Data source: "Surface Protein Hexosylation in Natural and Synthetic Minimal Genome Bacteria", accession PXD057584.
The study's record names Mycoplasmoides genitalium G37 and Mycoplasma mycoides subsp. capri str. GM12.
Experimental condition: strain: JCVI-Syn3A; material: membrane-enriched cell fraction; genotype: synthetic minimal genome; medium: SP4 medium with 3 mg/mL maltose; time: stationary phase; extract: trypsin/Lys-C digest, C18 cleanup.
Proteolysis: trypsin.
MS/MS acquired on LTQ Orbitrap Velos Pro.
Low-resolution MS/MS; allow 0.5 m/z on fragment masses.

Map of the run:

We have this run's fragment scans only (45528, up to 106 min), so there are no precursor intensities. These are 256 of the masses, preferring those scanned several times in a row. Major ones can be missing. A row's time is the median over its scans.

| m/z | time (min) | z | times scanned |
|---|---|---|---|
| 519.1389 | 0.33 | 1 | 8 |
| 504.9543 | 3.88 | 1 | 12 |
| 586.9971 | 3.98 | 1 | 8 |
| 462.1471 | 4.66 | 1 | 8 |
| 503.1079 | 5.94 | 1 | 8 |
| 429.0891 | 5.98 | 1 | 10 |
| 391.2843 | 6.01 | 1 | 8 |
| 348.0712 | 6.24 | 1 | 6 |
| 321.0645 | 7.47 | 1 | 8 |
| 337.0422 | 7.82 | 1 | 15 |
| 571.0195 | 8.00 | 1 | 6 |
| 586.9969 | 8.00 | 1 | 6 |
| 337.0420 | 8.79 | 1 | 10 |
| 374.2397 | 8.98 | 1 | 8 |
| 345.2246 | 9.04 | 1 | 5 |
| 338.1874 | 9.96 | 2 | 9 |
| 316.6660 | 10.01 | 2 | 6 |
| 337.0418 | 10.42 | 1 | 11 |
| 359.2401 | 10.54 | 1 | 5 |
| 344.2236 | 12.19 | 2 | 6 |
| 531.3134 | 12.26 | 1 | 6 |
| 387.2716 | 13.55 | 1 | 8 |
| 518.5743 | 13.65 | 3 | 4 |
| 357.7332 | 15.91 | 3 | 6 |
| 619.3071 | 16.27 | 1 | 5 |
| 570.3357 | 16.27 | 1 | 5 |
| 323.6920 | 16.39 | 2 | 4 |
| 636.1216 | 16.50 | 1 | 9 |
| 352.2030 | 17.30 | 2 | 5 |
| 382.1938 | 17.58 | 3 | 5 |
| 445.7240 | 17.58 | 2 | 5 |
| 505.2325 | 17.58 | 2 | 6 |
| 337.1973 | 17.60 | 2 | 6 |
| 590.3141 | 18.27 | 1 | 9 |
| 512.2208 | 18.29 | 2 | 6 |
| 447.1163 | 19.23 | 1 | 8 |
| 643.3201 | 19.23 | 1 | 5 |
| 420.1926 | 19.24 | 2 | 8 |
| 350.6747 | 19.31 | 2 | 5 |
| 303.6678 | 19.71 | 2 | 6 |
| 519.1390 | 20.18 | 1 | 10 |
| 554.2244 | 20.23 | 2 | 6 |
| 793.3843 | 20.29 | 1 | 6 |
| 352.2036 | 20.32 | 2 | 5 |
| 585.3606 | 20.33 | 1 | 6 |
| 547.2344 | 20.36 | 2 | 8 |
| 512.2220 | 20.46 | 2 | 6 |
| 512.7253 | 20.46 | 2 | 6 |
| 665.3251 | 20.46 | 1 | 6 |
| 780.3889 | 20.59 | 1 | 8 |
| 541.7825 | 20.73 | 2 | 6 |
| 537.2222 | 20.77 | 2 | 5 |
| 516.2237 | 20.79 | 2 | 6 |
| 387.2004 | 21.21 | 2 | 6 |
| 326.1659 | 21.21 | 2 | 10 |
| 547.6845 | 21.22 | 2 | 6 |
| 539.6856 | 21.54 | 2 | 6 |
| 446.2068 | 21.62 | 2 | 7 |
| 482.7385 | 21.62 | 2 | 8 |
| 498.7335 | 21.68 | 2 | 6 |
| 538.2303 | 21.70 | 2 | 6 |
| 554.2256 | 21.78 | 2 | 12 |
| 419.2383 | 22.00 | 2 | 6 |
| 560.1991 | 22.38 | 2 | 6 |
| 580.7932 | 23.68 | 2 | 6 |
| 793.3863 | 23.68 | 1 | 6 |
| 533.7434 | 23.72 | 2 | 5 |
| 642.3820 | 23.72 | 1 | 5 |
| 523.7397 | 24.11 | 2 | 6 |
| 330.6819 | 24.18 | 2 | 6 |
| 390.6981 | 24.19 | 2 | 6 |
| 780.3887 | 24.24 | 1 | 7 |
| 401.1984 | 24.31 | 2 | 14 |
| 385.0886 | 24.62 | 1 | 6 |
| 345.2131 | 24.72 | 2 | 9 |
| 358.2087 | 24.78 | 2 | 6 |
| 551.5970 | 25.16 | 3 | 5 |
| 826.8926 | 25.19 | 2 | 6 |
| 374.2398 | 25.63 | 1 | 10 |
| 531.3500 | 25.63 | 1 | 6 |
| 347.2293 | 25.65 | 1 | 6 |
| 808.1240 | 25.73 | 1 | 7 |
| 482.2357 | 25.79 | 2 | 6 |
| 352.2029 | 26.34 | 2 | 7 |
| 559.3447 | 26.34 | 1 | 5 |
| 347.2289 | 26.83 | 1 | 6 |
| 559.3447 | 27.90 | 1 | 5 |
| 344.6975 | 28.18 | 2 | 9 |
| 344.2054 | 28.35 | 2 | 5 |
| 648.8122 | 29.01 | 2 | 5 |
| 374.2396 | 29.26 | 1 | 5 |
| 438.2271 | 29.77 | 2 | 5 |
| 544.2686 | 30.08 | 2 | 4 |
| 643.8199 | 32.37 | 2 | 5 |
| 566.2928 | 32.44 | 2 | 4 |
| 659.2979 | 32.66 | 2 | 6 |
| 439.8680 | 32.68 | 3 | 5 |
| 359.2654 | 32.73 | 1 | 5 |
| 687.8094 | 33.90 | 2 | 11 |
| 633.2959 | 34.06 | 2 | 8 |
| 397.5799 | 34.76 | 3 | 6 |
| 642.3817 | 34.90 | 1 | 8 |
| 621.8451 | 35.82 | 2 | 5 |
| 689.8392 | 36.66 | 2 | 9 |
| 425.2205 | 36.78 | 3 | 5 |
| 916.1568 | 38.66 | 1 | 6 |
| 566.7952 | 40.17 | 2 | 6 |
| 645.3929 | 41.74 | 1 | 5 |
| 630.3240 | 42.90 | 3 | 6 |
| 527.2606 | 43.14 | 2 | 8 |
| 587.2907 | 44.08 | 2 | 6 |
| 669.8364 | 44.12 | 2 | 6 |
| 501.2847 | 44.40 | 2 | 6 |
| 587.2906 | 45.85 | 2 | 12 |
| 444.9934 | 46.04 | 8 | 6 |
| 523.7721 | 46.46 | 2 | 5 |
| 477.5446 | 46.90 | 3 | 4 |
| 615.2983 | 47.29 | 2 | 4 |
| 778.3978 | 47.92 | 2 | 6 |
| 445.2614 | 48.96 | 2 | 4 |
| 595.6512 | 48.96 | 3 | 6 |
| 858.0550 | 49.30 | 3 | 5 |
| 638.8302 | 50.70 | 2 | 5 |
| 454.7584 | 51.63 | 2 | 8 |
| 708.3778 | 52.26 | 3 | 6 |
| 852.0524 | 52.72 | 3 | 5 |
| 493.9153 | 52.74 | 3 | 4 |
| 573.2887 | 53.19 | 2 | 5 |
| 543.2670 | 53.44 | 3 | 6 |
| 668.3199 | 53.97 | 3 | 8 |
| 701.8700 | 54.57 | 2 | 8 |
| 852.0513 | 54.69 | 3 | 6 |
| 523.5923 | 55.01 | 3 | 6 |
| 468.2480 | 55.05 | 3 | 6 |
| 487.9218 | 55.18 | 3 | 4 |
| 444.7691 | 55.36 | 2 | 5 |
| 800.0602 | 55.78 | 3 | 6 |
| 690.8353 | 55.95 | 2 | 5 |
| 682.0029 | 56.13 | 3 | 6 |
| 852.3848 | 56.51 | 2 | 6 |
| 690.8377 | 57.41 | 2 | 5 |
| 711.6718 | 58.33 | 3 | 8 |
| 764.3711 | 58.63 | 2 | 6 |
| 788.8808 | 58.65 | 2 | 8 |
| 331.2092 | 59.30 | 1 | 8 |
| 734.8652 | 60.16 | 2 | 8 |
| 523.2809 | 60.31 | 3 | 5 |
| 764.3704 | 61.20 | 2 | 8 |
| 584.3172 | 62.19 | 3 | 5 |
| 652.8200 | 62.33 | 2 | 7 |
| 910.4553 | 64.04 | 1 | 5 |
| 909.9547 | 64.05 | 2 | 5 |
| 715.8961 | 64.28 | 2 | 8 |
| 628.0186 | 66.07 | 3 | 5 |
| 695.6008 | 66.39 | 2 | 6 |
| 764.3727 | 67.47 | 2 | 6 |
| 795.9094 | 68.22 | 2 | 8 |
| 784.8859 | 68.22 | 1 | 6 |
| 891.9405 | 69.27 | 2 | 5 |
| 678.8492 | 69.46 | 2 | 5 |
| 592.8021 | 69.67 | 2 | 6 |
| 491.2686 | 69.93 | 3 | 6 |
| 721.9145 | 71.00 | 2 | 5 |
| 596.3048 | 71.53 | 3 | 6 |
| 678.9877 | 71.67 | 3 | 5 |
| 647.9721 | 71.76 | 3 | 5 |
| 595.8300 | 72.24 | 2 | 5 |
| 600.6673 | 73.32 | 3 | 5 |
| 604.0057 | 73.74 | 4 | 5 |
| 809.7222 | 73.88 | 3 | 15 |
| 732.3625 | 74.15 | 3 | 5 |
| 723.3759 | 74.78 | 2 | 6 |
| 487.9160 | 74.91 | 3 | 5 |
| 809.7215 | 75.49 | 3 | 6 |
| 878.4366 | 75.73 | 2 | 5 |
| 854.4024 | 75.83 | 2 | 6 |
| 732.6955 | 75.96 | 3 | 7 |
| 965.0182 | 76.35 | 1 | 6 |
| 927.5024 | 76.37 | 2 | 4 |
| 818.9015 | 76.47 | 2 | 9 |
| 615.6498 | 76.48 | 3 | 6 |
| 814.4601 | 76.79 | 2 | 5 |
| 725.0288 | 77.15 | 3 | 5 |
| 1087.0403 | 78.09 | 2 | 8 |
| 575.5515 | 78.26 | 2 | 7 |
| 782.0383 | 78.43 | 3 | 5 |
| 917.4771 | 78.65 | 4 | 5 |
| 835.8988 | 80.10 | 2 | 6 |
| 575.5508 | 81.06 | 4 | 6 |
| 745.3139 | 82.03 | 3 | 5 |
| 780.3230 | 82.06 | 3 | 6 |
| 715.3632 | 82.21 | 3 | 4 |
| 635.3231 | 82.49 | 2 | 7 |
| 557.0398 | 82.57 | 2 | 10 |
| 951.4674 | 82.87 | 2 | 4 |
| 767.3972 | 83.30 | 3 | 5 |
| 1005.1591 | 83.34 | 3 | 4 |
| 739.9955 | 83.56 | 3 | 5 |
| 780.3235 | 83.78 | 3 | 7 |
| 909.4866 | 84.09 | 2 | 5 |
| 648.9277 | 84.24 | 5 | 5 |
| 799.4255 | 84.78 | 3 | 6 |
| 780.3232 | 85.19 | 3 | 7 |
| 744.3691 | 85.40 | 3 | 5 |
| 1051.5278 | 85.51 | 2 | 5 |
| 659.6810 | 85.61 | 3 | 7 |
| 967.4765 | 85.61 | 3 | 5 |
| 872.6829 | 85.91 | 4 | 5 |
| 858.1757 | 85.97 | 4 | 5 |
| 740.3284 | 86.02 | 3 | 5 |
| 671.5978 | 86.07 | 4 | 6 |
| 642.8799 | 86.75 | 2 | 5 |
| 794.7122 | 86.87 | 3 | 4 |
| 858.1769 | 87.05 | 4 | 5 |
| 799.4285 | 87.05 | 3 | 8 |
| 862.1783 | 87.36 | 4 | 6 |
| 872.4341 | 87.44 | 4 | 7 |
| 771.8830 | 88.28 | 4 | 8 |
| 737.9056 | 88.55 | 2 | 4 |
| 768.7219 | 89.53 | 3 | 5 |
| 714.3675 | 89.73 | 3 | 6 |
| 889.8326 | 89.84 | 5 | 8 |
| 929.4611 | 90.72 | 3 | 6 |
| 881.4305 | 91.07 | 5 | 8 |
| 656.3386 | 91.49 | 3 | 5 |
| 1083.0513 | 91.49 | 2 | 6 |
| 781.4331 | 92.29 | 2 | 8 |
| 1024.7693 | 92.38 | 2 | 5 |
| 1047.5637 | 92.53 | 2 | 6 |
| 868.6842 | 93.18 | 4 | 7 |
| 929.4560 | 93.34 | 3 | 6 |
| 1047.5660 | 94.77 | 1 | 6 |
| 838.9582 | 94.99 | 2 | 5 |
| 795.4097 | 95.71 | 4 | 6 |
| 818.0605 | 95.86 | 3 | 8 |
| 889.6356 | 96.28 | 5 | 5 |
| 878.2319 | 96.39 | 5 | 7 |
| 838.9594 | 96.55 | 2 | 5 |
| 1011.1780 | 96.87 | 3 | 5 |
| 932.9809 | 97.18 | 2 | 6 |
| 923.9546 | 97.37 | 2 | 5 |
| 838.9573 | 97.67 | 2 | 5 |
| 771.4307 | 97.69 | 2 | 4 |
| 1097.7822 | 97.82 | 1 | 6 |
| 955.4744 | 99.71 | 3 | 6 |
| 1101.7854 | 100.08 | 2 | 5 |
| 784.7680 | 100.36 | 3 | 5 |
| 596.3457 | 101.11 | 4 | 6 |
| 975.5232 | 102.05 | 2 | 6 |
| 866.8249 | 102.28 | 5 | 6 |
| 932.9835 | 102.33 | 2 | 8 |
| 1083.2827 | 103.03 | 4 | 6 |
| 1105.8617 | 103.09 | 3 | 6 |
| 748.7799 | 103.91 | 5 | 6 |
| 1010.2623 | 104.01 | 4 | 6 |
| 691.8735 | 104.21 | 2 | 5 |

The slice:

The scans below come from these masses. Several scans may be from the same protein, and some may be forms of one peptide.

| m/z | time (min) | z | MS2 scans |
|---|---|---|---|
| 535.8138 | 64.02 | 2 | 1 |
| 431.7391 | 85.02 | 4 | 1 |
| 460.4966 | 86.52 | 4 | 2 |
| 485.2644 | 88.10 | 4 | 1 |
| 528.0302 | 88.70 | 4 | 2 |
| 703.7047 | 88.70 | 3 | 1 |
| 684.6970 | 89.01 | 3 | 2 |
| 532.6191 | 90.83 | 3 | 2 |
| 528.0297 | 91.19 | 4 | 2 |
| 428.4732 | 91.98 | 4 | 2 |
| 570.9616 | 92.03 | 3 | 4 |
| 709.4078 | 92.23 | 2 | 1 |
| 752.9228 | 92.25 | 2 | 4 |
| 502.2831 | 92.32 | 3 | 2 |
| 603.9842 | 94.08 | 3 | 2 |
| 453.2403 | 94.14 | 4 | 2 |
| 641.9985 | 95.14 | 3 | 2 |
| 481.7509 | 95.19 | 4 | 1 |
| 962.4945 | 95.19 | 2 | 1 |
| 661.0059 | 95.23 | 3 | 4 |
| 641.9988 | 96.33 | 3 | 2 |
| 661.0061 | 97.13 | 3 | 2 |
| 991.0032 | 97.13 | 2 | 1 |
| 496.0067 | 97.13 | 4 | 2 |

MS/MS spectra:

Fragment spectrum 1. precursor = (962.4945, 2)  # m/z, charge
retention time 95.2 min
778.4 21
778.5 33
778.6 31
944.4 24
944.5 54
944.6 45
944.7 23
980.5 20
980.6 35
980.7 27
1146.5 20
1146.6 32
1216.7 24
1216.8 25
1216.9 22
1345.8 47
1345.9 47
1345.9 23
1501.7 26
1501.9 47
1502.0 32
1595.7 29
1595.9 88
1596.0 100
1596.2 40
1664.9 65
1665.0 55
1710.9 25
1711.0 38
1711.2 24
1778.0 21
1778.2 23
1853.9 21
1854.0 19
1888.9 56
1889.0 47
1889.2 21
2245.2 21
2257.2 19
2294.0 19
Fragment annotation: 778.5 = y6+; 980.6 = y8+; 1216.8 = y10+; 1345.8 = y11+; 1596.0 = y13+; 1711.0 = y14+; 944.5 = b8+; 1146.6 = b10+; 1501.9 = b13+; 1664.9 = b14+; 1778.2 = b15+
Plausible peptides:
  NVDHIEHVSDLLEYLK, probability 99%
From: thioredoxin-dependent peroxiredoxin (TS59_0054, A0AAE2EJN1, Mycoplasma mycoides)

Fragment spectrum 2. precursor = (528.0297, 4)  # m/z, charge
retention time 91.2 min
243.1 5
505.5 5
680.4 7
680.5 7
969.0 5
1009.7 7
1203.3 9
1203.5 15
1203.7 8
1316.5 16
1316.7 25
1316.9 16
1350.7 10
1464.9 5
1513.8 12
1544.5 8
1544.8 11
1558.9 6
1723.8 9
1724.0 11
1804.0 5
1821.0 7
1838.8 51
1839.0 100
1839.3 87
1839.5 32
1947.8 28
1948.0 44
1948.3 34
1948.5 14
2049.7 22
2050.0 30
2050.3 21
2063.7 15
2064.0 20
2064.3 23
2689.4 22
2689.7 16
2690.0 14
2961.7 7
Fragment annotation: 680.4 = y5+; 1724.0 = y14+; 1839.0 = y15+; 1203.5 = b10+; 1316.7 = b11+; 1558.9 = b13+; 1821.0 = y15-H2O+; 505.5 = b4-H2O+; 243.1 = a2+
Plausible peptides:
  (+57.02)-NVDHIEHVSDLLEYLKK, probability 15%
  NVDH(+57.02)IEHVSDLLEYLKK, probability 10%
  NVDHIEH(+57.02)VSDLLEYLKK, probability 5%
From: thioredoxin-dependent peroxiredoxin (TS59_0054, A0AAE2EJN1, Mycoplasma mycoides), if the peptide is right

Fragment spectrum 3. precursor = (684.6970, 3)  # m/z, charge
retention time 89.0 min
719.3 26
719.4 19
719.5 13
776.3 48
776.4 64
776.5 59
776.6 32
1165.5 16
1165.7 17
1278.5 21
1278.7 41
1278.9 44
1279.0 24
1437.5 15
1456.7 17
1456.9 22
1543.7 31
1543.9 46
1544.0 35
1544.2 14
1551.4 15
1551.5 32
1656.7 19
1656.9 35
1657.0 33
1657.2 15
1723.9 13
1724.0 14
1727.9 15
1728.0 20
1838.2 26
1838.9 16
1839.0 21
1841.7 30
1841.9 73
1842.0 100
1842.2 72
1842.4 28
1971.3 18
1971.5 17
Fragment annotation: 1724.0 = y14+; 1838.9 = y15+; 776.4 = y6-NH3+; 1456.9 = y12-NH3+
Plausible peptides:
  NVDHIEHVSDLLEYLKK, probability 60%
From: thioredoxin-dependent peroxiredoxin (TS59_0054, A0AAE2EJN1, Mycoplasma mycoides), if the peptide is right

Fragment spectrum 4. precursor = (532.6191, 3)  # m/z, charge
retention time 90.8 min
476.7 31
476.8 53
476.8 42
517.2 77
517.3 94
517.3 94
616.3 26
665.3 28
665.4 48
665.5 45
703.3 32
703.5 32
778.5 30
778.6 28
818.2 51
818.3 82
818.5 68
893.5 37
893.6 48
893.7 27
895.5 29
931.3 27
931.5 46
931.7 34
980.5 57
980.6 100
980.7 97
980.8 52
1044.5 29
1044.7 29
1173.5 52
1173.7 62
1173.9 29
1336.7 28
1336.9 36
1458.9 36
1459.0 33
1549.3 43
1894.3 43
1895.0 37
Against scan 1, the neutral mass is about 328.14 Da lighter. The peaks in common include that scan's y6+ and y8+. Shifted by that mass: that scan's b8+ to 616.3 (b5+ here), b10+ to 818.3 (b7+ here), b13+ to 1173.7 (b10+ here), b14+ to 1336.9 (b11+ here).
Fragment annotation: 665.4 = y5+; 778.5 = y6+; 893.6 = y7+; 980.6 = y8+; 1458.9 = y12+; 517.3 = b4+; 616.3 = b5+; 703.3 = b6+; 818.3 = b7+; 931.5 = b8+; 1044.5 = b9+; 1173.7 = b10+; 1336.9 = b11+
Plausible peptides:
  HIEHVSDLLEYLK, probability 99%
From: thioredoxin-dependent peroxiredoxin (TS59_0054, A0AAE2EJN1, Mycoplasma mycoides)

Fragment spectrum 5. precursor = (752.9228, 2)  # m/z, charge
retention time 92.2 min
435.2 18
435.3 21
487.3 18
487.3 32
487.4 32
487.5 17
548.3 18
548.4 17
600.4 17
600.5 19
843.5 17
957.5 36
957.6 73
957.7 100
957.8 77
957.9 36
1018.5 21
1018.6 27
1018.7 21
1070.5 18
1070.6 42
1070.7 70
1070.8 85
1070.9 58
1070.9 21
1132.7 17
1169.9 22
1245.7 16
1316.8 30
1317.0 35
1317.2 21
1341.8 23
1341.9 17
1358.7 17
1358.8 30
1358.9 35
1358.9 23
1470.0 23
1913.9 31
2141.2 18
Fragment annotation: 487.4 = y4+; 600.5 = y5+; 957.7 = y8+; 1070.8 = y9+; 1169.9 = y10+; 1317.0 = y11+; 435.3 = b4+; 548.3 = b5+; 1018.6 = b9+; 1132.7 = b10+; 1245.7 = b11+; 1358.9 = b12+; 1341.8 = b12-NH3+
Plausible peptides:
  STFVLDNQLNLLK, probability 99%
From: thioredoxin-dependent peroxiredoxin (TS59_0054, A0AAE2EJN1, Mycoplasma mycoides)

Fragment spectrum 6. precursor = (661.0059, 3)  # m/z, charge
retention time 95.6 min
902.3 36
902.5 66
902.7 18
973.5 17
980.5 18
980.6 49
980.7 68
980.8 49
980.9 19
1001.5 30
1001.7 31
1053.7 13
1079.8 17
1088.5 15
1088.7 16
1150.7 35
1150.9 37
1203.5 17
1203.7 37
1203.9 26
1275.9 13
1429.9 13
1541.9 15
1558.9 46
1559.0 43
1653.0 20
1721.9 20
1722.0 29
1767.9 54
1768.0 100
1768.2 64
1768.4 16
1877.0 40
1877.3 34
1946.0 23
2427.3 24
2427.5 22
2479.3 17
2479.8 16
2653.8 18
Fragment annotation: 980.7 = y8+; 1079.8 = y9+; 902.5 = b7+; 1001.7 = b8+; 1088.7 = b9+; 1203.7 = b10+; 1429.9 = b12+; 1558.9 = b13+; 1722.0 = b14+; 1541.9 = b13-NH3+
Plausible peptides:
  (+57.02)-NVDHIEHVSDLLEYLK, probability 30%
From: thioredoxin-dependent peroxiredoxin (TS59_0054, A0AAE2EJN1, Mycoplasma mycoides), if the peptide is right

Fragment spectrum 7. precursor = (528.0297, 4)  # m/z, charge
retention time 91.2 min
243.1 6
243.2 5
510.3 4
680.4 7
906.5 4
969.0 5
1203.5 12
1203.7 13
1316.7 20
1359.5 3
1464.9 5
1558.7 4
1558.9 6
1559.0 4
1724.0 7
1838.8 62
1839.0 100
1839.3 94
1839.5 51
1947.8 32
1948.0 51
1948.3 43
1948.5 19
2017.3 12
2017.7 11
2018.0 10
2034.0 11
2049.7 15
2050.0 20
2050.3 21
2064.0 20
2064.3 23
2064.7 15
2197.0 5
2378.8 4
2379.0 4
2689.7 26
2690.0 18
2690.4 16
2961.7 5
Fragment annotation: none
Plausible peptides: unidentified

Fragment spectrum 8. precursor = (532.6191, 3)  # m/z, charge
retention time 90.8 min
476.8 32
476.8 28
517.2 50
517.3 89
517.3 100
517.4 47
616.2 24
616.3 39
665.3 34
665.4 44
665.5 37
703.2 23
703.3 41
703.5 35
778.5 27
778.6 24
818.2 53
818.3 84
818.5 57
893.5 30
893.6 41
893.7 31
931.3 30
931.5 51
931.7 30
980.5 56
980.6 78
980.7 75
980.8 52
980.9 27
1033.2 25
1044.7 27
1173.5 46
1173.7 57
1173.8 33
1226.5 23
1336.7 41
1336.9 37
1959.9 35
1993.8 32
Same precursor as scan 4 and at about the same time. Recurring here: scan 4's b8+, b9+, b10+, b11+, y5+, y6+, y7+ and y8+.
Fragment annotation: 665.4 = y5+; 778.5 = y6+; 893.6 = y7+; 980.6 = y8+; 517.3 = b4+; 616.3 = b5+; 703.3 = b6+; 818.3 = b7+; 931.5 = b8+; 1044.7 = b9+; 1173.7 = b10+; 1336.7 = b11+
Plausible peptides:
  HIEHVSDLLEYLK, probability 99%
From: thioredoxin-dependent peroxiredoxin (TS59_0054, A0AAE2EJN1, Mycoplasma mycoides)

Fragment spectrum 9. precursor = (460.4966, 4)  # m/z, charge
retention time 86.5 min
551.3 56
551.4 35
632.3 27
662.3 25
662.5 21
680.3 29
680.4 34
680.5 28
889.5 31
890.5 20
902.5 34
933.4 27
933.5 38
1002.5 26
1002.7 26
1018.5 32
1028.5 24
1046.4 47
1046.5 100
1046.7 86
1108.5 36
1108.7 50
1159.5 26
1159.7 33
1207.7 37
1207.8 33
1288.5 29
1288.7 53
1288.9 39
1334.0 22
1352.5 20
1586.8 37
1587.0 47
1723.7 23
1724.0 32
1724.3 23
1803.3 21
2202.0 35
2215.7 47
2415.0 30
Fragment annotation: 551.3 = y4+; 680.4 = y5+; 1108.7 = y9+; 1207.7 = y10+; 1587.0 = y13+; 1724.0 = y14+; 632.3 = b5+; 933.5 = b8+; 1046.5 = b9+; 1159.7 = b10+; 1288.7 = b11+; 662.3 = y5-H2O+; 1028.5 = b9-H2O+
Plausible peptides:
  DHIEHVSDLLEYLKK, probability 99%
From: thioredoxin-dependent peroxiredoxin (TS59_0054, A0AAE2EJN1, Mycoplasma mycoides)

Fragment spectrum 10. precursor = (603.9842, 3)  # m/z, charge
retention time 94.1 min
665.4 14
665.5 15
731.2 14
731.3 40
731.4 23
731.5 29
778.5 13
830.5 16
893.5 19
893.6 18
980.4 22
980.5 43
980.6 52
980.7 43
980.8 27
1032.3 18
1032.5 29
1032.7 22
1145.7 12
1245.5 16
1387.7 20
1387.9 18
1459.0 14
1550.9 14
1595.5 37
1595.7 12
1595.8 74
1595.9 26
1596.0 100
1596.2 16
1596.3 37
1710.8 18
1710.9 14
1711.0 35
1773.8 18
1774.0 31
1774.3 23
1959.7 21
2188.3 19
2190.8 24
Against scan 1, the neutral mass is about 114.04 Da lighter. Recurring here: that scan's y6+, y8+, y13+ and y14+. Shifted by that mass: scan 1's b8+ to 830.5 (b7+ here), b10+ to 1032.5 (b9+ here), b13+ to 1387.7 (b12+ here), b14+ to 1550.9 (b13+ here).
Fragment annotation: 665.5 = y5+; 778.5 = y6+; 893.5 = y7+; 980.6 = y8+; 1459.0 = y12+; 1596.0 = y13+; 1711.0 = y14+; 731.3 = b6+; 830.5 = b7+; 1032.5 = b9+; 1145.7 = b10+; 1387.7 = b12+; 1550.9 = b13+
Plausible peptides:
  VDHIEHVSDLLEYLK, probability 99%
From: thioredoxin-dependent peroxiredoxin (TS59_0054, A0AAE2EJN1, Mycoplasma mycoides)

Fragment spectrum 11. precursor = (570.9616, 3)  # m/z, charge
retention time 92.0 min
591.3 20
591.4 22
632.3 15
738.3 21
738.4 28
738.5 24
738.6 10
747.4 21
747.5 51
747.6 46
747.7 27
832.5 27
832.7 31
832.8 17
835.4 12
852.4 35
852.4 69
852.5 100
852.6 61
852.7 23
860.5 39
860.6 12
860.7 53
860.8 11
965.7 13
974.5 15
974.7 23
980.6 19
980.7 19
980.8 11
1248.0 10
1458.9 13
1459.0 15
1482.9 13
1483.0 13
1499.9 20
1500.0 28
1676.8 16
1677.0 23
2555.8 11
Fragment annotation: 980.7 = y8+; 1459.0 = y12+; 632.3 = b5+
Plausible peptides:
  DHIEHVSDLLEYLK, probability 40%
From: thioredoxin-dependent peroxiredoxin (TS59_0054, A0AAE2EJN1, Mycoplasma mycoides), if the peptide is right

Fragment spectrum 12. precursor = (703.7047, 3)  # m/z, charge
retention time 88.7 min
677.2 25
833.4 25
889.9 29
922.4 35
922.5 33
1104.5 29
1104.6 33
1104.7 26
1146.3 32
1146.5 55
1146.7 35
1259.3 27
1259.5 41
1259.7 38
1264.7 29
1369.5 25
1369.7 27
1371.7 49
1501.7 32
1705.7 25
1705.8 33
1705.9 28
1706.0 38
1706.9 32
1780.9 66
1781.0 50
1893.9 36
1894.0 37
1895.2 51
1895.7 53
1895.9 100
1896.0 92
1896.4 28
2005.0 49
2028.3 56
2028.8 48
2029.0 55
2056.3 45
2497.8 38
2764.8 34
Fragment annotation: 1264.7 = y10+; 1780.9 = y14+; 1895.9 = y15+; 1146.5 = b10+; 1259.5 = b11+; 1501.7 = b13+; 889.9 = b15++
Plausible peptides:
  NVDHIEHVSDLLEYLK(+57.02)K, probability 25%
  NVDHIEHVSDLLE(+57.02)YLKK, probability 10%
From: thioredoxin-dependent peroxiredoxin (TS59_0054, A0AAE2EJN1, Mycoplasma mycoides), if the peptide is right

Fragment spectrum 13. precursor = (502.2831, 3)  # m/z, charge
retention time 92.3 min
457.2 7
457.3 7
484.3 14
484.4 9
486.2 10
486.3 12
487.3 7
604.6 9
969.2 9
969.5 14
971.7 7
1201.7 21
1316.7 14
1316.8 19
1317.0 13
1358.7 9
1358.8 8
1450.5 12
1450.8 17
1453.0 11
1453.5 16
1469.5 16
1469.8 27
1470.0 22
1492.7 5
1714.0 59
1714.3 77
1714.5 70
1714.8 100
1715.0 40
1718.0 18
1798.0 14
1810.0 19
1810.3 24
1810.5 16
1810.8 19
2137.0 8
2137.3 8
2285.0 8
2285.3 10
Fragment annotation: 1316.8 = y11+; 1358.7 = b12+
Plausible peptides:
  STFVLDNQLNLLK, probability 90%
From: thioredoxin-dependent peroxiredoxin (TS59_0054, A0AAE2EJN1, Mycoplasma mycoides)

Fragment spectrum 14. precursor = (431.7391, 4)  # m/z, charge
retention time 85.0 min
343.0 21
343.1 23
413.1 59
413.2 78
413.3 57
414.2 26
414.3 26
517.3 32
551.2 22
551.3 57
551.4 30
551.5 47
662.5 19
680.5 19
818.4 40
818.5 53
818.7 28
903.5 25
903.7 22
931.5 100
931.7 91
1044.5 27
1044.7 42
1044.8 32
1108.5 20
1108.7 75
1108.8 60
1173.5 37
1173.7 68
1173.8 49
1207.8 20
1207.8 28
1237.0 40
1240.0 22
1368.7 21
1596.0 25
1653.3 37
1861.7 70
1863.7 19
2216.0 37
Against scan 9, the neutral mass is about 115.03 Da lighter. Recurring here: scan 9's y4+, y5+, y9+ and y10+. Shifted by that mass: that scan's b5+ to 517.3 (b4+ here), b8+ to 818.5 (b7+ here), b9+ to 931.5 (b8+ here), b10+ to 1044.7 (b9+ here), b11+ to 1173.7 (b10+ here).
Fragment annotation: 551.3 = y4+; 680.5 = y5+; 1108.7 = y9+; 1207.8 = y10+; 517.3 = b4+; 818.5 = b7+; 931.5 = b8+; 1044.7 = b9+; 1173.7 = b10+; 662.5 = y5-H2O+; 343.1 = b9-H2O+++ or b6-H2O++
Plausible peptides:
  HIEHVSDLLEYLKK, probability 70%
From: thioredoxin-dependent peroxiredoxin (TS59_0054, A0AAE2EJN1, Mycoplasma mycoides), if the peptide is right

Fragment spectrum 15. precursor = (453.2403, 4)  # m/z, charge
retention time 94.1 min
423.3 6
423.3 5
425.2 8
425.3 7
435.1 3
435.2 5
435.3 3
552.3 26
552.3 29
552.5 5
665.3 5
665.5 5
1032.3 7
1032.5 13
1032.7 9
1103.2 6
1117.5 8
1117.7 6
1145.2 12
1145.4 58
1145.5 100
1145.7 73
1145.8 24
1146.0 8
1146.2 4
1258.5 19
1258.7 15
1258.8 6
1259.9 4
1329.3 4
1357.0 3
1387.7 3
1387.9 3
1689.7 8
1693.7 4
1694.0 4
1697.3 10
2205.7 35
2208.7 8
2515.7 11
Same neutral mass as scan 10, at another charge and at about the same time. Shared peaks include that scan's b9+, b10+, b12+ and y5+.
Fragment annotation: 423.3 = y3+; 552.3 = y4+; 665.5 = y5+; 1032.5 = b9+; 1145.5 = b10+; 1258.5 = b11+; 1387.7 = b12+; 1694.0 = y14-NH3+; 1117.5 = a10+
Plausible peptides:
  VDHIEHVSDLLEYLK, probability 75%
From: thioredoxin-dependent peroxiredoxin (TS59_0054, A0AAE2EJN1, Mycoplasma mycoides), if the peptide is right

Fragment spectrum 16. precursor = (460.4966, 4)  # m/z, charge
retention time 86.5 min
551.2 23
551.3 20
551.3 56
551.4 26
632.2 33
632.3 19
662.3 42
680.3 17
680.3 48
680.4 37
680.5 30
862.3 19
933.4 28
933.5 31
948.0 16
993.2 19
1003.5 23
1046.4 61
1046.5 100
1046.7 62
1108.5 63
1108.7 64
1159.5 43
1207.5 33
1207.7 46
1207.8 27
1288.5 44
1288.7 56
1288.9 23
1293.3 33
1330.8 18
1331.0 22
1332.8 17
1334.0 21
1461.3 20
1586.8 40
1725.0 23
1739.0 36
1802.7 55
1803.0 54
The same precursor as scan 9 and at about the same time. The peaks in common include that scan's b9+, b10+, b11+, y4+, y5+, y9+, y10+ and y13+.
Fragment annotation: 551.3 = y4+; 680.3 = y5+; 1108.7 = y9+; 1207.7 = y10+; 1586.8 = y13+; 862.3 = y14++; 632.2 = b5+; 933.5 = b8+; 1046.5 = b9+; 1159.5 = b10+; 1288.7 = b11+; 1003.5 = y8-H2O+
Plausible peptides:
  DHIEHVSDLLEYLKK, probability 99%
From: thioredoxin-dependent peroxiredoxin (TS59_0054, A0AAE2EJN1, Mycoplasma mycoides)

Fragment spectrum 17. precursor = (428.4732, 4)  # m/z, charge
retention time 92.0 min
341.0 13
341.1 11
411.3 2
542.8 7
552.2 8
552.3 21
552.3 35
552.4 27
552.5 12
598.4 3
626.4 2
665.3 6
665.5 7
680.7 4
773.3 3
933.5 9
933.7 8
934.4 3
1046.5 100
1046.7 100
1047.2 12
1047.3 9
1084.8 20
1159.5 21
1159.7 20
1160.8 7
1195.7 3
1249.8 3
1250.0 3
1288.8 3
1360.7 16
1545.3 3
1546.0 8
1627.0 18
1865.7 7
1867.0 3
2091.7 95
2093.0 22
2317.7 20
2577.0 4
Fragment annotation: 552.3 = y4+; 665.5 = y5+; 933.5 = b8+; 1046.5 = b9+; 1159.5 = b10+; 1288.8 = b11+
Plausible peptides:
  DHIEHVSDLLEYLK, probability 40%
From: thioredoxin-dependent peroxiredoxin (TS59_0054, A0AAE2EJN1, Mycoplasma mycoides), if the peptide is right

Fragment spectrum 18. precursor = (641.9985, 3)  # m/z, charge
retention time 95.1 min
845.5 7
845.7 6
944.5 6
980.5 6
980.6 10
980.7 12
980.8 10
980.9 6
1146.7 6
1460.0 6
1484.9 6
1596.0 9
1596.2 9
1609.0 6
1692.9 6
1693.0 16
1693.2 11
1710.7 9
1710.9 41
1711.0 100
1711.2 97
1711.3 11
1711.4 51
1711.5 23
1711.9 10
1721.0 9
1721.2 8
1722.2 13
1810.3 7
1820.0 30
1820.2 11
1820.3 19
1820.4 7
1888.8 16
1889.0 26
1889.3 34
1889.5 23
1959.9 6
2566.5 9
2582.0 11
Same neutral mass as scan 1, in a different charge state and at about the same time. Recurring here: scan 1's b8+, b10+, y8+, y13+ and y14+.
Fragment annotation: 980.7 = y8+; 1596.0 = y13+; 1711.0 = y14+; 1810.3 = y15+; 845.5 = b7+; 944.5 = b8+; 1146.7 = b10+; 1693.0 = y14-H2O+; 1484.9 = b13-NH3+
Plausible peptides:
  NVDHIEHVSDLLEYLK, probability 90%
From: thioredoxin-dependent peroxiredoxin (TS59_0054, A0AAE2EJN1, Mycoplasma mycoides)

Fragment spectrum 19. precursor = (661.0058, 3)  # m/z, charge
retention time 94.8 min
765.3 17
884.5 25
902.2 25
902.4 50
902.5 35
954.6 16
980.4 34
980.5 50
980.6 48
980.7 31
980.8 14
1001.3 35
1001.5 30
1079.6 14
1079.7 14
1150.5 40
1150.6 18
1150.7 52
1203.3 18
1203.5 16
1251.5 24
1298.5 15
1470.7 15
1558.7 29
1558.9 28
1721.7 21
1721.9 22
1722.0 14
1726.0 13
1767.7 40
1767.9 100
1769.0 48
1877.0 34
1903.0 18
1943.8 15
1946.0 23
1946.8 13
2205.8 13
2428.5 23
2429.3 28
Fragment annotation: 980.5 = y8+; 1079.6 = y9+; 765.3 = b6+; 902.4 = b7+; 1001.3 = b8+; 1203.3 = b10+; 1558.7 = b13+; 1721.9 = b14+; 884.5 = b7-H2O+; 1298.5 = b11-H2O+
Plausible peptides:
  (+57.02)-NVDHIEHVSDLLEYLK, probability 15%
  NVDH(+57.02)IEHVSDLLEYLK, probability 15%
From: thioredoxin-dependent peroxiredoxin (TS59_0054, A0AAE2EJN1, Mycoplasma mycoides), if the peptide is right

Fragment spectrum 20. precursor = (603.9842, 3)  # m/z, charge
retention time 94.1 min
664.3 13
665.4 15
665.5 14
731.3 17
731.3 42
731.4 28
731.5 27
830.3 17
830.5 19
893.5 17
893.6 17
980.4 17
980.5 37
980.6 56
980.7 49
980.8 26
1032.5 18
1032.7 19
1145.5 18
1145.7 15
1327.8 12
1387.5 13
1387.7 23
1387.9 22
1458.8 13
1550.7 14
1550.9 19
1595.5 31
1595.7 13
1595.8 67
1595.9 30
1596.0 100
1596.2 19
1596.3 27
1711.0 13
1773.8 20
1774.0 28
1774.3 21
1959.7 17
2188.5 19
The same precursor as scan 10 and at about the same time. Recurring here: that scan's b12+, b13+, y5+, y7+, y8+, y12+, y13+ and y14+.
Fragment annotation: 665.4 = y5+; 893.6 = y7+; 980.6 = y8+; 1458.8 = y12+; 1596.0 = y13+; 1711.0 = y14+; 731.3 = b6+; 830.5 = b7+; 1032.7 = b9+; 1145.5 = b10+; 1387.7 = b12+; 1550.9 = b13+; 1327.8 = y11-H2O+; 664.3 = y11-H2O++
Plausible peptides:
  VDHIEHVSDLLEYLK, probability 99%
From: thioredoxin-dependent peroxiredoxin (TS59_0054, A0AAE2EJN1, Mycoplasma mycoides)

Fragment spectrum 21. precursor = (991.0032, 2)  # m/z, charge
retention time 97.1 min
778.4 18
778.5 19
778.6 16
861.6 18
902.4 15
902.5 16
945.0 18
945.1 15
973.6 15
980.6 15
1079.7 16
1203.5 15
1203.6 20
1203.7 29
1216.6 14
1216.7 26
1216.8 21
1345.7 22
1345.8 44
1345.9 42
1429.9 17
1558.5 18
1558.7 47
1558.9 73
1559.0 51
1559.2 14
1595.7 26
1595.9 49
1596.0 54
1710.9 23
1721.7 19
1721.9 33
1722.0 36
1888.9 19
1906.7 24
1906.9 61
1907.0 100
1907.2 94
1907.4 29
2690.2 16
Compared with scan 1, this peptide measures about 57.02 Da heavier. Shared peaks include that scan's y6+, y8+, y10+, y11+, y13+ and y14+. Moved by the same mass: that scan's b10+ to 1203.7, b13+ to 1558.9, b14+ to 1722.0.
Fragment annotation: 778.5 = y6+; 980.6 = y8+; 1079.7 = y9+; 1216.7 = y10+; 1345.8 = y11+; 1596.0 = y13+; 1710.9 = y14+; 902.5 = b7+; 1203.7 = b10+; 1429.9 = b12+; 1558.9 = b13+; 1722.0 = b14+; 861.6 = b14++; 973.6 = a8+
Plausible peptides:
  (+57.02)-NVDHIEHVSDLLEYLK, probability 60%
  NVDH(+57.02)IEHVSDLLEYLK, probability 5%
From: thioredoxin-dependent peroxiredoxin (TS59_0054, A0AAE2EJN1, Mycoplasma mycoides), if the peptide is right

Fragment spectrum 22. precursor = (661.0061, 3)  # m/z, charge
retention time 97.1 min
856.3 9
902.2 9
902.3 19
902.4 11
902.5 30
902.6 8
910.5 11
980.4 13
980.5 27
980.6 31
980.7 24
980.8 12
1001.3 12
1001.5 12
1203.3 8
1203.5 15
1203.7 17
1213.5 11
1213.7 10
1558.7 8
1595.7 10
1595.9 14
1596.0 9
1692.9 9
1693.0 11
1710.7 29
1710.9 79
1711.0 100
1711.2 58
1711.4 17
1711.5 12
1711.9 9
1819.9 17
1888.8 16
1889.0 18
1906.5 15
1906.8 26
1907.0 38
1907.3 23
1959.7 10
Fragment annotation: none
Plausible peptides: not identified

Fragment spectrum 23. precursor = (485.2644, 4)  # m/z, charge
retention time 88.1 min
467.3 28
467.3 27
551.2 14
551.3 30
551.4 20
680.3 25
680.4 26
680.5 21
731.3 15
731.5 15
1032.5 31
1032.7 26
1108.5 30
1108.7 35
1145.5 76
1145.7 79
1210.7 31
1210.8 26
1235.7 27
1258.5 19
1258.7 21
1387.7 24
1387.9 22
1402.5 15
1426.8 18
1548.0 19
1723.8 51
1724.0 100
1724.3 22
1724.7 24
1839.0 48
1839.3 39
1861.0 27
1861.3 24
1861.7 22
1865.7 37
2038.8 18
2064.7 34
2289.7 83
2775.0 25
Against scan 9, the neutral mass is about 99.07 Da heavier. Recurring here: scan 9's y4+, y5+, y9+ and y14+. Moved by the same mass: scan 9's b5+ to 731.3 (b6+ here), b8+ to 1032.5 (b9+ here), b9+ to 1145.7 (b10+ here), b10+ to 1258.7 (b11+ here), b11+ to 1387.7 (b12+ here).
Fragment annotation: 551.3 = y4+; 680.4 = y5+; 1108.7 = y9+; 1724.0 = y14+; 1839.0 = y15+; 731.3 = b6+; 1032.5 = b9+; 1145.7 = b10+; 1258.7 = b11+; 1387.7 = b12+
Plausible peptides:
  VDHIEHVSDLLEYLKK, probability 99%
From: thioredoxin-dependent peroxiredoxin (TS59_0054, A0AAE2EJN1, Mycoplasma mycoides)

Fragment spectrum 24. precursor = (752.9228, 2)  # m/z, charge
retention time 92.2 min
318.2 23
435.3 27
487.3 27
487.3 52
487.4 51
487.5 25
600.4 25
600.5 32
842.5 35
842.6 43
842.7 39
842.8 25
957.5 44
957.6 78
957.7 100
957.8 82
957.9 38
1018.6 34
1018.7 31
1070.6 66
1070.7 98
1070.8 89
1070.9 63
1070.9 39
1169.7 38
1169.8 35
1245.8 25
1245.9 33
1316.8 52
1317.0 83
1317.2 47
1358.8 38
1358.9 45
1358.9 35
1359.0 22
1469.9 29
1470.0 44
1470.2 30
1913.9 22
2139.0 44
Same precursor as scan 5 and at about the same time. The peaks in common include that scan's b11+, b12+, y4+, y5+, y8+, y9+, y10+ and y11+.
Fragment annotation: 487.3 = y4+; 600.5 = y5+; 842.6 = y7+; 957.7 = y8+; 1070.7 = y9+; 1169.7 = y10+; 1317.0 = y11+; 435.3 = b4+; 1018.6 = b9+; 1245.9 = b11+; 1358.9 = b12+; 318.2 = b3-H2O+
Plausible peptides:
  STFVLDNQLNLLK, probability 99%
From: thioredoxin-dependent peroxiredoxin (TS59_0054, A0AAE2EJN1, Mycoplasma mycoides)

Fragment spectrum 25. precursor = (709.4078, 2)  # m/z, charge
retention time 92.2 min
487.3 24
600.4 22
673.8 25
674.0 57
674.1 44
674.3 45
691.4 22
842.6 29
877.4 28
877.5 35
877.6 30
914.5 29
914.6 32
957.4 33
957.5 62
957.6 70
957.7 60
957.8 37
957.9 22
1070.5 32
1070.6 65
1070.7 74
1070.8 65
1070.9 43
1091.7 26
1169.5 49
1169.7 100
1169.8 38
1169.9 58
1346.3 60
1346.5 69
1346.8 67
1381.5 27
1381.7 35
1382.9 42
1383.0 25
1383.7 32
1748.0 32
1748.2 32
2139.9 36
Compared with scan 5, the neutral mass is about 87.03 Da lighter. Recurring here: scan 5's y4+, y5+, y8+, y9+ and y10+.
Fragment annotation: 487.3 = y4+; 600.4 = y5+; 842.6 = y7+; 957.6 = y8+; 1070.7 = y9+; 1169.7 = y10+; 914.5 = b8-NH3+
Plausible peptides:
  TFVLDNQLNLLK, probability 90%
From: thioredoxin-dependent peroxiredoxin (TS59_0054, A0AAE2EJN1, Mycoplasma mycoides)

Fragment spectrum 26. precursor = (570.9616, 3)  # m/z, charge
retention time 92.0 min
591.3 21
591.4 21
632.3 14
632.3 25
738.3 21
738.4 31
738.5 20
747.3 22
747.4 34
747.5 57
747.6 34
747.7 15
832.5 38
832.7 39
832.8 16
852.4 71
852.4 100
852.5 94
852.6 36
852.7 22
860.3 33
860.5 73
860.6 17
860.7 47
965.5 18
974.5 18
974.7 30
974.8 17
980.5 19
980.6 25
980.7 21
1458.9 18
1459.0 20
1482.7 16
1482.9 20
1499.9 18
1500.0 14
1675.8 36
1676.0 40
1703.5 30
Fragment annotation: 980.6 = y8+; 1459.0 = y12+; 632.3 = b5+
Plausible peptides:
  DHIEHVSDLLEYLK, probability 35%
From: thioredoxin-dependent peroxiredoxin (TS59_0054, A0AAE2EJN1, Mycoplasma mycoides), if the peptide is right

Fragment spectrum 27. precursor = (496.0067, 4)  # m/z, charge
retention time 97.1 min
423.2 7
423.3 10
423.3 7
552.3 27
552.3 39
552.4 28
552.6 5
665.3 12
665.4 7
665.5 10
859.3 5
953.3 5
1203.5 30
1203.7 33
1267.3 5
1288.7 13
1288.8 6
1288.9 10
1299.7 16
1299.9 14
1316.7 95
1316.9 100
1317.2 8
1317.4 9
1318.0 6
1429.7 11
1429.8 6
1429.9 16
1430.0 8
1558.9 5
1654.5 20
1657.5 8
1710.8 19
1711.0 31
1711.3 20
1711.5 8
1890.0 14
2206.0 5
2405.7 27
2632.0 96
Fragment annotation: none
Plausible peptides: none found

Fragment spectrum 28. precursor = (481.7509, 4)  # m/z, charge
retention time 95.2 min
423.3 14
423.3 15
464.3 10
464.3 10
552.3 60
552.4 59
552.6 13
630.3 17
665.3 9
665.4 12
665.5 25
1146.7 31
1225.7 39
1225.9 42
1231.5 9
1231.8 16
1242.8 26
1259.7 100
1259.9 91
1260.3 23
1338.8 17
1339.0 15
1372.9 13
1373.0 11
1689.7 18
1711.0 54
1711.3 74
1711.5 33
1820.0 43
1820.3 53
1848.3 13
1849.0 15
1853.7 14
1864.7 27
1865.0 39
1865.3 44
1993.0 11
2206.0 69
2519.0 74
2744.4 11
Relative to scan 10, this peptide measures about 114.04 Da heavier. Shared peaks include that scan's y5+ and y14+. Moved by the same mass: that scan's b9+ to 1146.7 (b10+ here), b10+ to 1259.7 (b11+ here).
Fragment annotation: 423.3 = y3+; 552.3 = y4+; 665.5 = y5+; 1711.0 = y14+; 1146.7 = b10+; 1259.7 = b11+; 630.3 = b11++; 1372.9 = b12+; 1231.8 = a11+
Plausible peptides:
  NVDHIEHVSDLLEYLK, probability 90%
From: thioredoxin-dependent peroxiredoxin (TS59_0054, A0AAE2EJN1, Mycoplasma mycoides)

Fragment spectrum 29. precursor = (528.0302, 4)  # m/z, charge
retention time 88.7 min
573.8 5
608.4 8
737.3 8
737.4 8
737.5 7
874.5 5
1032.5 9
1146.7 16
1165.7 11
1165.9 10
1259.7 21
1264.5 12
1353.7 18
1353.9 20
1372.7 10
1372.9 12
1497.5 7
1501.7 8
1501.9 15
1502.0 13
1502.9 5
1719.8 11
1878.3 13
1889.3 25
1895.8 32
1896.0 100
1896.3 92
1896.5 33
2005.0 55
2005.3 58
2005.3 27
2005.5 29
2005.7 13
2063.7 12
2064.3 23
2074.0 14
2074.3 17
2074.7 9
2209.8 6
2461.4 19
Fragment annotation: 608.4 = y4+; 737.4 = y5+; 1165.7 = y9+; 1264.5 = y10+; 1896.0 = y15+; 1146.7 = b10+; 573.8 = b10++; 1259.7 = b11+; 1372.9 = b12+; 1501.9 = b13+
Plausible peptides:
  NVDHIEHVSDLLEYLK(+57.02)K, probability 30%
  NVDHIEHVSDLLE(+57.02)YLKK, probability 5%
From: thioredoxin-dependent peroxiredoxin (TS59_0054, A0AAE2EJN1, Mycoplasma mycoides), if the peptide is right

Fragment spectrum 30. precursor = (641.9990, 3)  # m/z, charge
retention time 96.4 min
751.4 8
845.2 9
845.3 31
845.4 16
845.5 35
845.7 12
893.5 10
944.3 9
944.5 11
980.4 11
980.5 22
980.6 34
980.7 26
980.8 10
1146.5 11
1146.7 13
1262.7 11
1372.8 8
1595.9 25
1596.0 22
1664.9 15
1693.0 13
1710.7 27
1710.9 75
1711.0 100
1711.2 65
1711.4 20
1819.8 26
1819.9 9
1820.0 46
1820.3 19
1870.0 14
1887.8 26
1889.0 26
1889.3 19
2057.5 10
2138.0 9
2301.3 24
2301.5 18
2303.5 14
Same neutral mass as scan 28, in a different charge state. Shared peaks include that scan's b10+, b12+ and y14+.
Fragment annotation: 893.5 = y7+; 980.6 = y8+; 1595.9 = y13+; 1711.0 = y14+; 845.5 = b7+; 944.5 = b8+; 1146.7 = b10+; 1372.8 = b12+; 751.4 = b13++; 1664.9 = b14+; 1693.0 = y14-H2O+
Plausible peptides:
  NVDHIEHVSDLLEYLK, probability 99%
From: thioredoxin-dependent peroxiredoxin (TS59_0054, A0AAE2EJN1, Mycoplasma mycoides)

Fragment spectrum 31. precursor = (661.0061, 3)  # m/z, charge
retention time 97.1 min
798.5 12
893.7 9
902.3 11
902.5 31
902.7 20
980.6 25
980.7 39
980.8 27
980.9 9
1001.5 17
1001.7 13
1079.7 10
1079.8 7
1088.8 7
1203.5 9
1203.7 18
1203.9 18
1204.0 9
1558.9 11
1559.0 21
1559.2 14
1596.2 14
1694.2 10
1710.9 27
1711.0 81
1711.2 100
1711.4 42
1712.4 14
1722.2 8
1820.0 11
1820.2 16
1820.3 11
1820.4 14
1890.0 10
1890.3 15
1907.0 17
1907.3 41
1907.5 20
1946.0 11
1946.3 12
Fragment annotation: 893.7 = y7+; 980.7 = y8+; 1079.7 = y9+; 1596.2 = y13+; 798.5 = y13++; 1711.2 = y14+; 902.5 = b7+; 1001.5 = b8+; 1088.8 = b9+; 1203.7 = b10+; 1559.0 = b13+; 1722.2 = b14+
Plausible peptides:
  (+57.02)-NVDHIEHVSDLLEYLK, probability 40%
  NVD(+57.02)HIEHVSDLLEYLK, probability 5%
From: thioredoxin-dependent peroxiredoxin (TS59_0054, A0AAE2EJN1, Mycoplasma mycoides), if the peptide is right

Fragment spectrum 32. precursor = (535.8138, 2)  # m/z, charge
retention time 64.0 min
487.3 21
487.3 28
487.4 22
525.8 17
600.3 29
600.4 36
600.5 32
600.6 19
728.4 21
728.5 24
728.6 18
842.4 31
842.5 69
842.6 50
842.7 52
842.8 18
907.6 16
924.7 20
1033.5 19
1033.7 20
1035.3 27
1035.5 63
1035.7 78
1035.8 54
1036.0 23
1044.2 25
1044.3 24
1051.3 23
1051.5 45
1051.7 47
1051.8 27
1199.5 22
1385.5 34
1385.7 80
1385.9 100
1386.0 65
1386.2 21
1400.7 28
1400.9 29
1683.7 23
Relative to scan 25, the neutral mass is about 347.19 Da lighter. Recurring here: scan 25's y4+, y5+ and y7+.
Fragment annotation: 487.3 = y4+; 600.4 = y5+; 728.5 = y6+; 842.5 = y7+; 924.7 = b8+; 907.6 = b8-NH3+
Plausible peptides:
  LDNQLNLLK, probability 90%
From: thioredoxin-dependent peroxiredoxin (TS59_0054, A0AAE2EJN1, Mycoplasma mycoides)

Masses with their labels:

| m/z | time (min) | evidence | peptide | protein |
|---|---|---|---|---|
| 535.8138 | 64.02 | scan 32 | LDNQLNLLK | thioredoxin-dependent peroxiredoxin (A0AAE2EJN1) |
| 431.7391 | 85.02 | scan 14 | HIEHVSDLLEYLKK (uncertain) | thioredoxin-dependent peroxiredoxin (A0AAE2EJN1), if the peptide is right |
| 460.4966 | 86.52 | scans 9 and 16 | DHIEHVSDLLEYLKK | thioredoxin-dependent peroxiredoxin (A0AAE2EJN1) |
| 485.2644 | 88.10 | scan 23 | VDHIEHVSDLLEYLKK | thioredoxin-dependent peroxiredoxin (A0AAE2EJN1) |
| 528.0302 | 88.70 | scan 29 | NVDHIEHVSDLLEYLK(+57.02)K (only a guess) | thioredoxin-dependent peroxiredoxin (A0AAE2EJN1), if the peptide is right |
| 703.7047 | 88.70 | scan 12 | NVDHIEHVSDLLEYLK(+57.02)K (only a guess) | thioredoxin-dependent peroxiredoxin (A0AAE2EJN1), if the peptide is right |
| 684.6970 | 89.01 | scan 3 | NVDHIEHVSDLLEYLKK (uncertain) | thioredoxin-dependent peroxiredoxin (A0AAE2EJN1), if the peptide is right |
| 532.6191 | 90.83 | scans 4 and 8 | HIEHVSDLLEYLK | thioredoxin-dependent peroxiredoxin (A0AAE2EJN1) |
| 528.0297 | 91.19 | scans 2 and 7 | (+57.02)-NVDHIEHVSDLLEYLKK (only a guess) | thioredoxin-dependent peroxiredoxin (A0AAE2EJN1), if the peptide is right |
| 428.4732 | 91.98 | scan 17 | DHIEHVSDLLEYLK (only a guess) | thioredoxin-dependent peroxiredoxin (A0AAE2EJN1), if the peptide is right |
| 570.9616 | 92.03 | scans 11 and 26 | DHIEHVSDLLEYLK (only a guess) | thioredoxin-dependent peroxiredoxin (A0AAE2EJN1), if the peptide is right |
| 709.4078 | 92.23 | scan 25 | TFVLDNQLNLLK | thioredoxin-dependent peroxiredoxin (A0AAE2EJN1) |
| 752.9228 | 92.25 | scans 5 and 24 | STFVLDNQLNLLK | thioredoxin-dependent peroxiredoxin (A0AAE2EJN1) |
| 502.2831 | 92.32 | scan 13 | STFVLDNQLNLLK | thioredoxin-dependent peroxiredoxin (A0AAE2EJN1) |
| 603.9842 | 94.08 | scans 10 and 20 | VDHIEHVSDLLEYLK | thioredoxin-dependent peroxiredoxin (A0AAE2EJN1) |
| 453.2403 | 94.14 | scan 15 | VDHIEHVSDLLEYLK (uncertain) | thioredoxin-dependent peroxiredoxin (A0AAE2EJN1), if the peptide is right |
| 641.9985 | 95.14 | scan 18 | NVDHIEHVSDLLEYLK | thioredoxin-dependent peroxiredoxin (A0AAE2EJN1) |
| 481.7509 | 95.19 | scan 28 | NVDHIEHVSDLLEYLK | thioredoxin-dependent peroxiredoxin (A0AAE2EJN1) |
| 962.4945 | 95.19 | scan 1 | NVDHIEHVSDLLEYLK | thioredoxin-dependent peroxiredoxin (A0AAE2EJN1) |
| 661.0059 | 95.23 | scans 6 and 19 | (+57.02)-NVDHIEHVSDLLEYLK (only a guess) | thioredoxin-dependent peroxiredoxin (A0AAE2EJN1), if the peptide is right |
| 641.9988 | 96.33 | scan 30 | NVDHIEHVSDLLEYLK | thioredoxin-dependent peroxiredoxin (A0AAE2EJN1) |
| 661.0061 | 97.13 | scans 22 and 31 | (+57.02)-NVDHIEHVSDLLEYLK (only a guess) | thioredoxin-dependent peroxiredoxin (A0AAE2EJN1), if the peptide is right |
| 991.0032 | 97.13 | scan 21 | (+57.02)-NVDHIEHVSDLLEYLK (uncertain) | thioredoxin-dependent peroxiredoxin (A0AAE2EJN1), if the peptide is right |
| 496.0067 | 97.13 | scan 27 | not assigned | - |

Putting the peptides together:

- Scans 1, 4, 5, 8, 9, 10, 13, 16, 18, 20, 23, 24, 25, 28, 30 and 32: 8 peptides of thioredoxin-dependent peroxiredoxin (TS59_0054, A0AAE2EJN1, Mycoplasma mycoides). These scans cover residues 115-127 and 131-147 of its 149 residues. Scans 2, 3, 6, 11, 12, 14, 15, 17, 19, 21, 26, 29 and 31 may belong here too.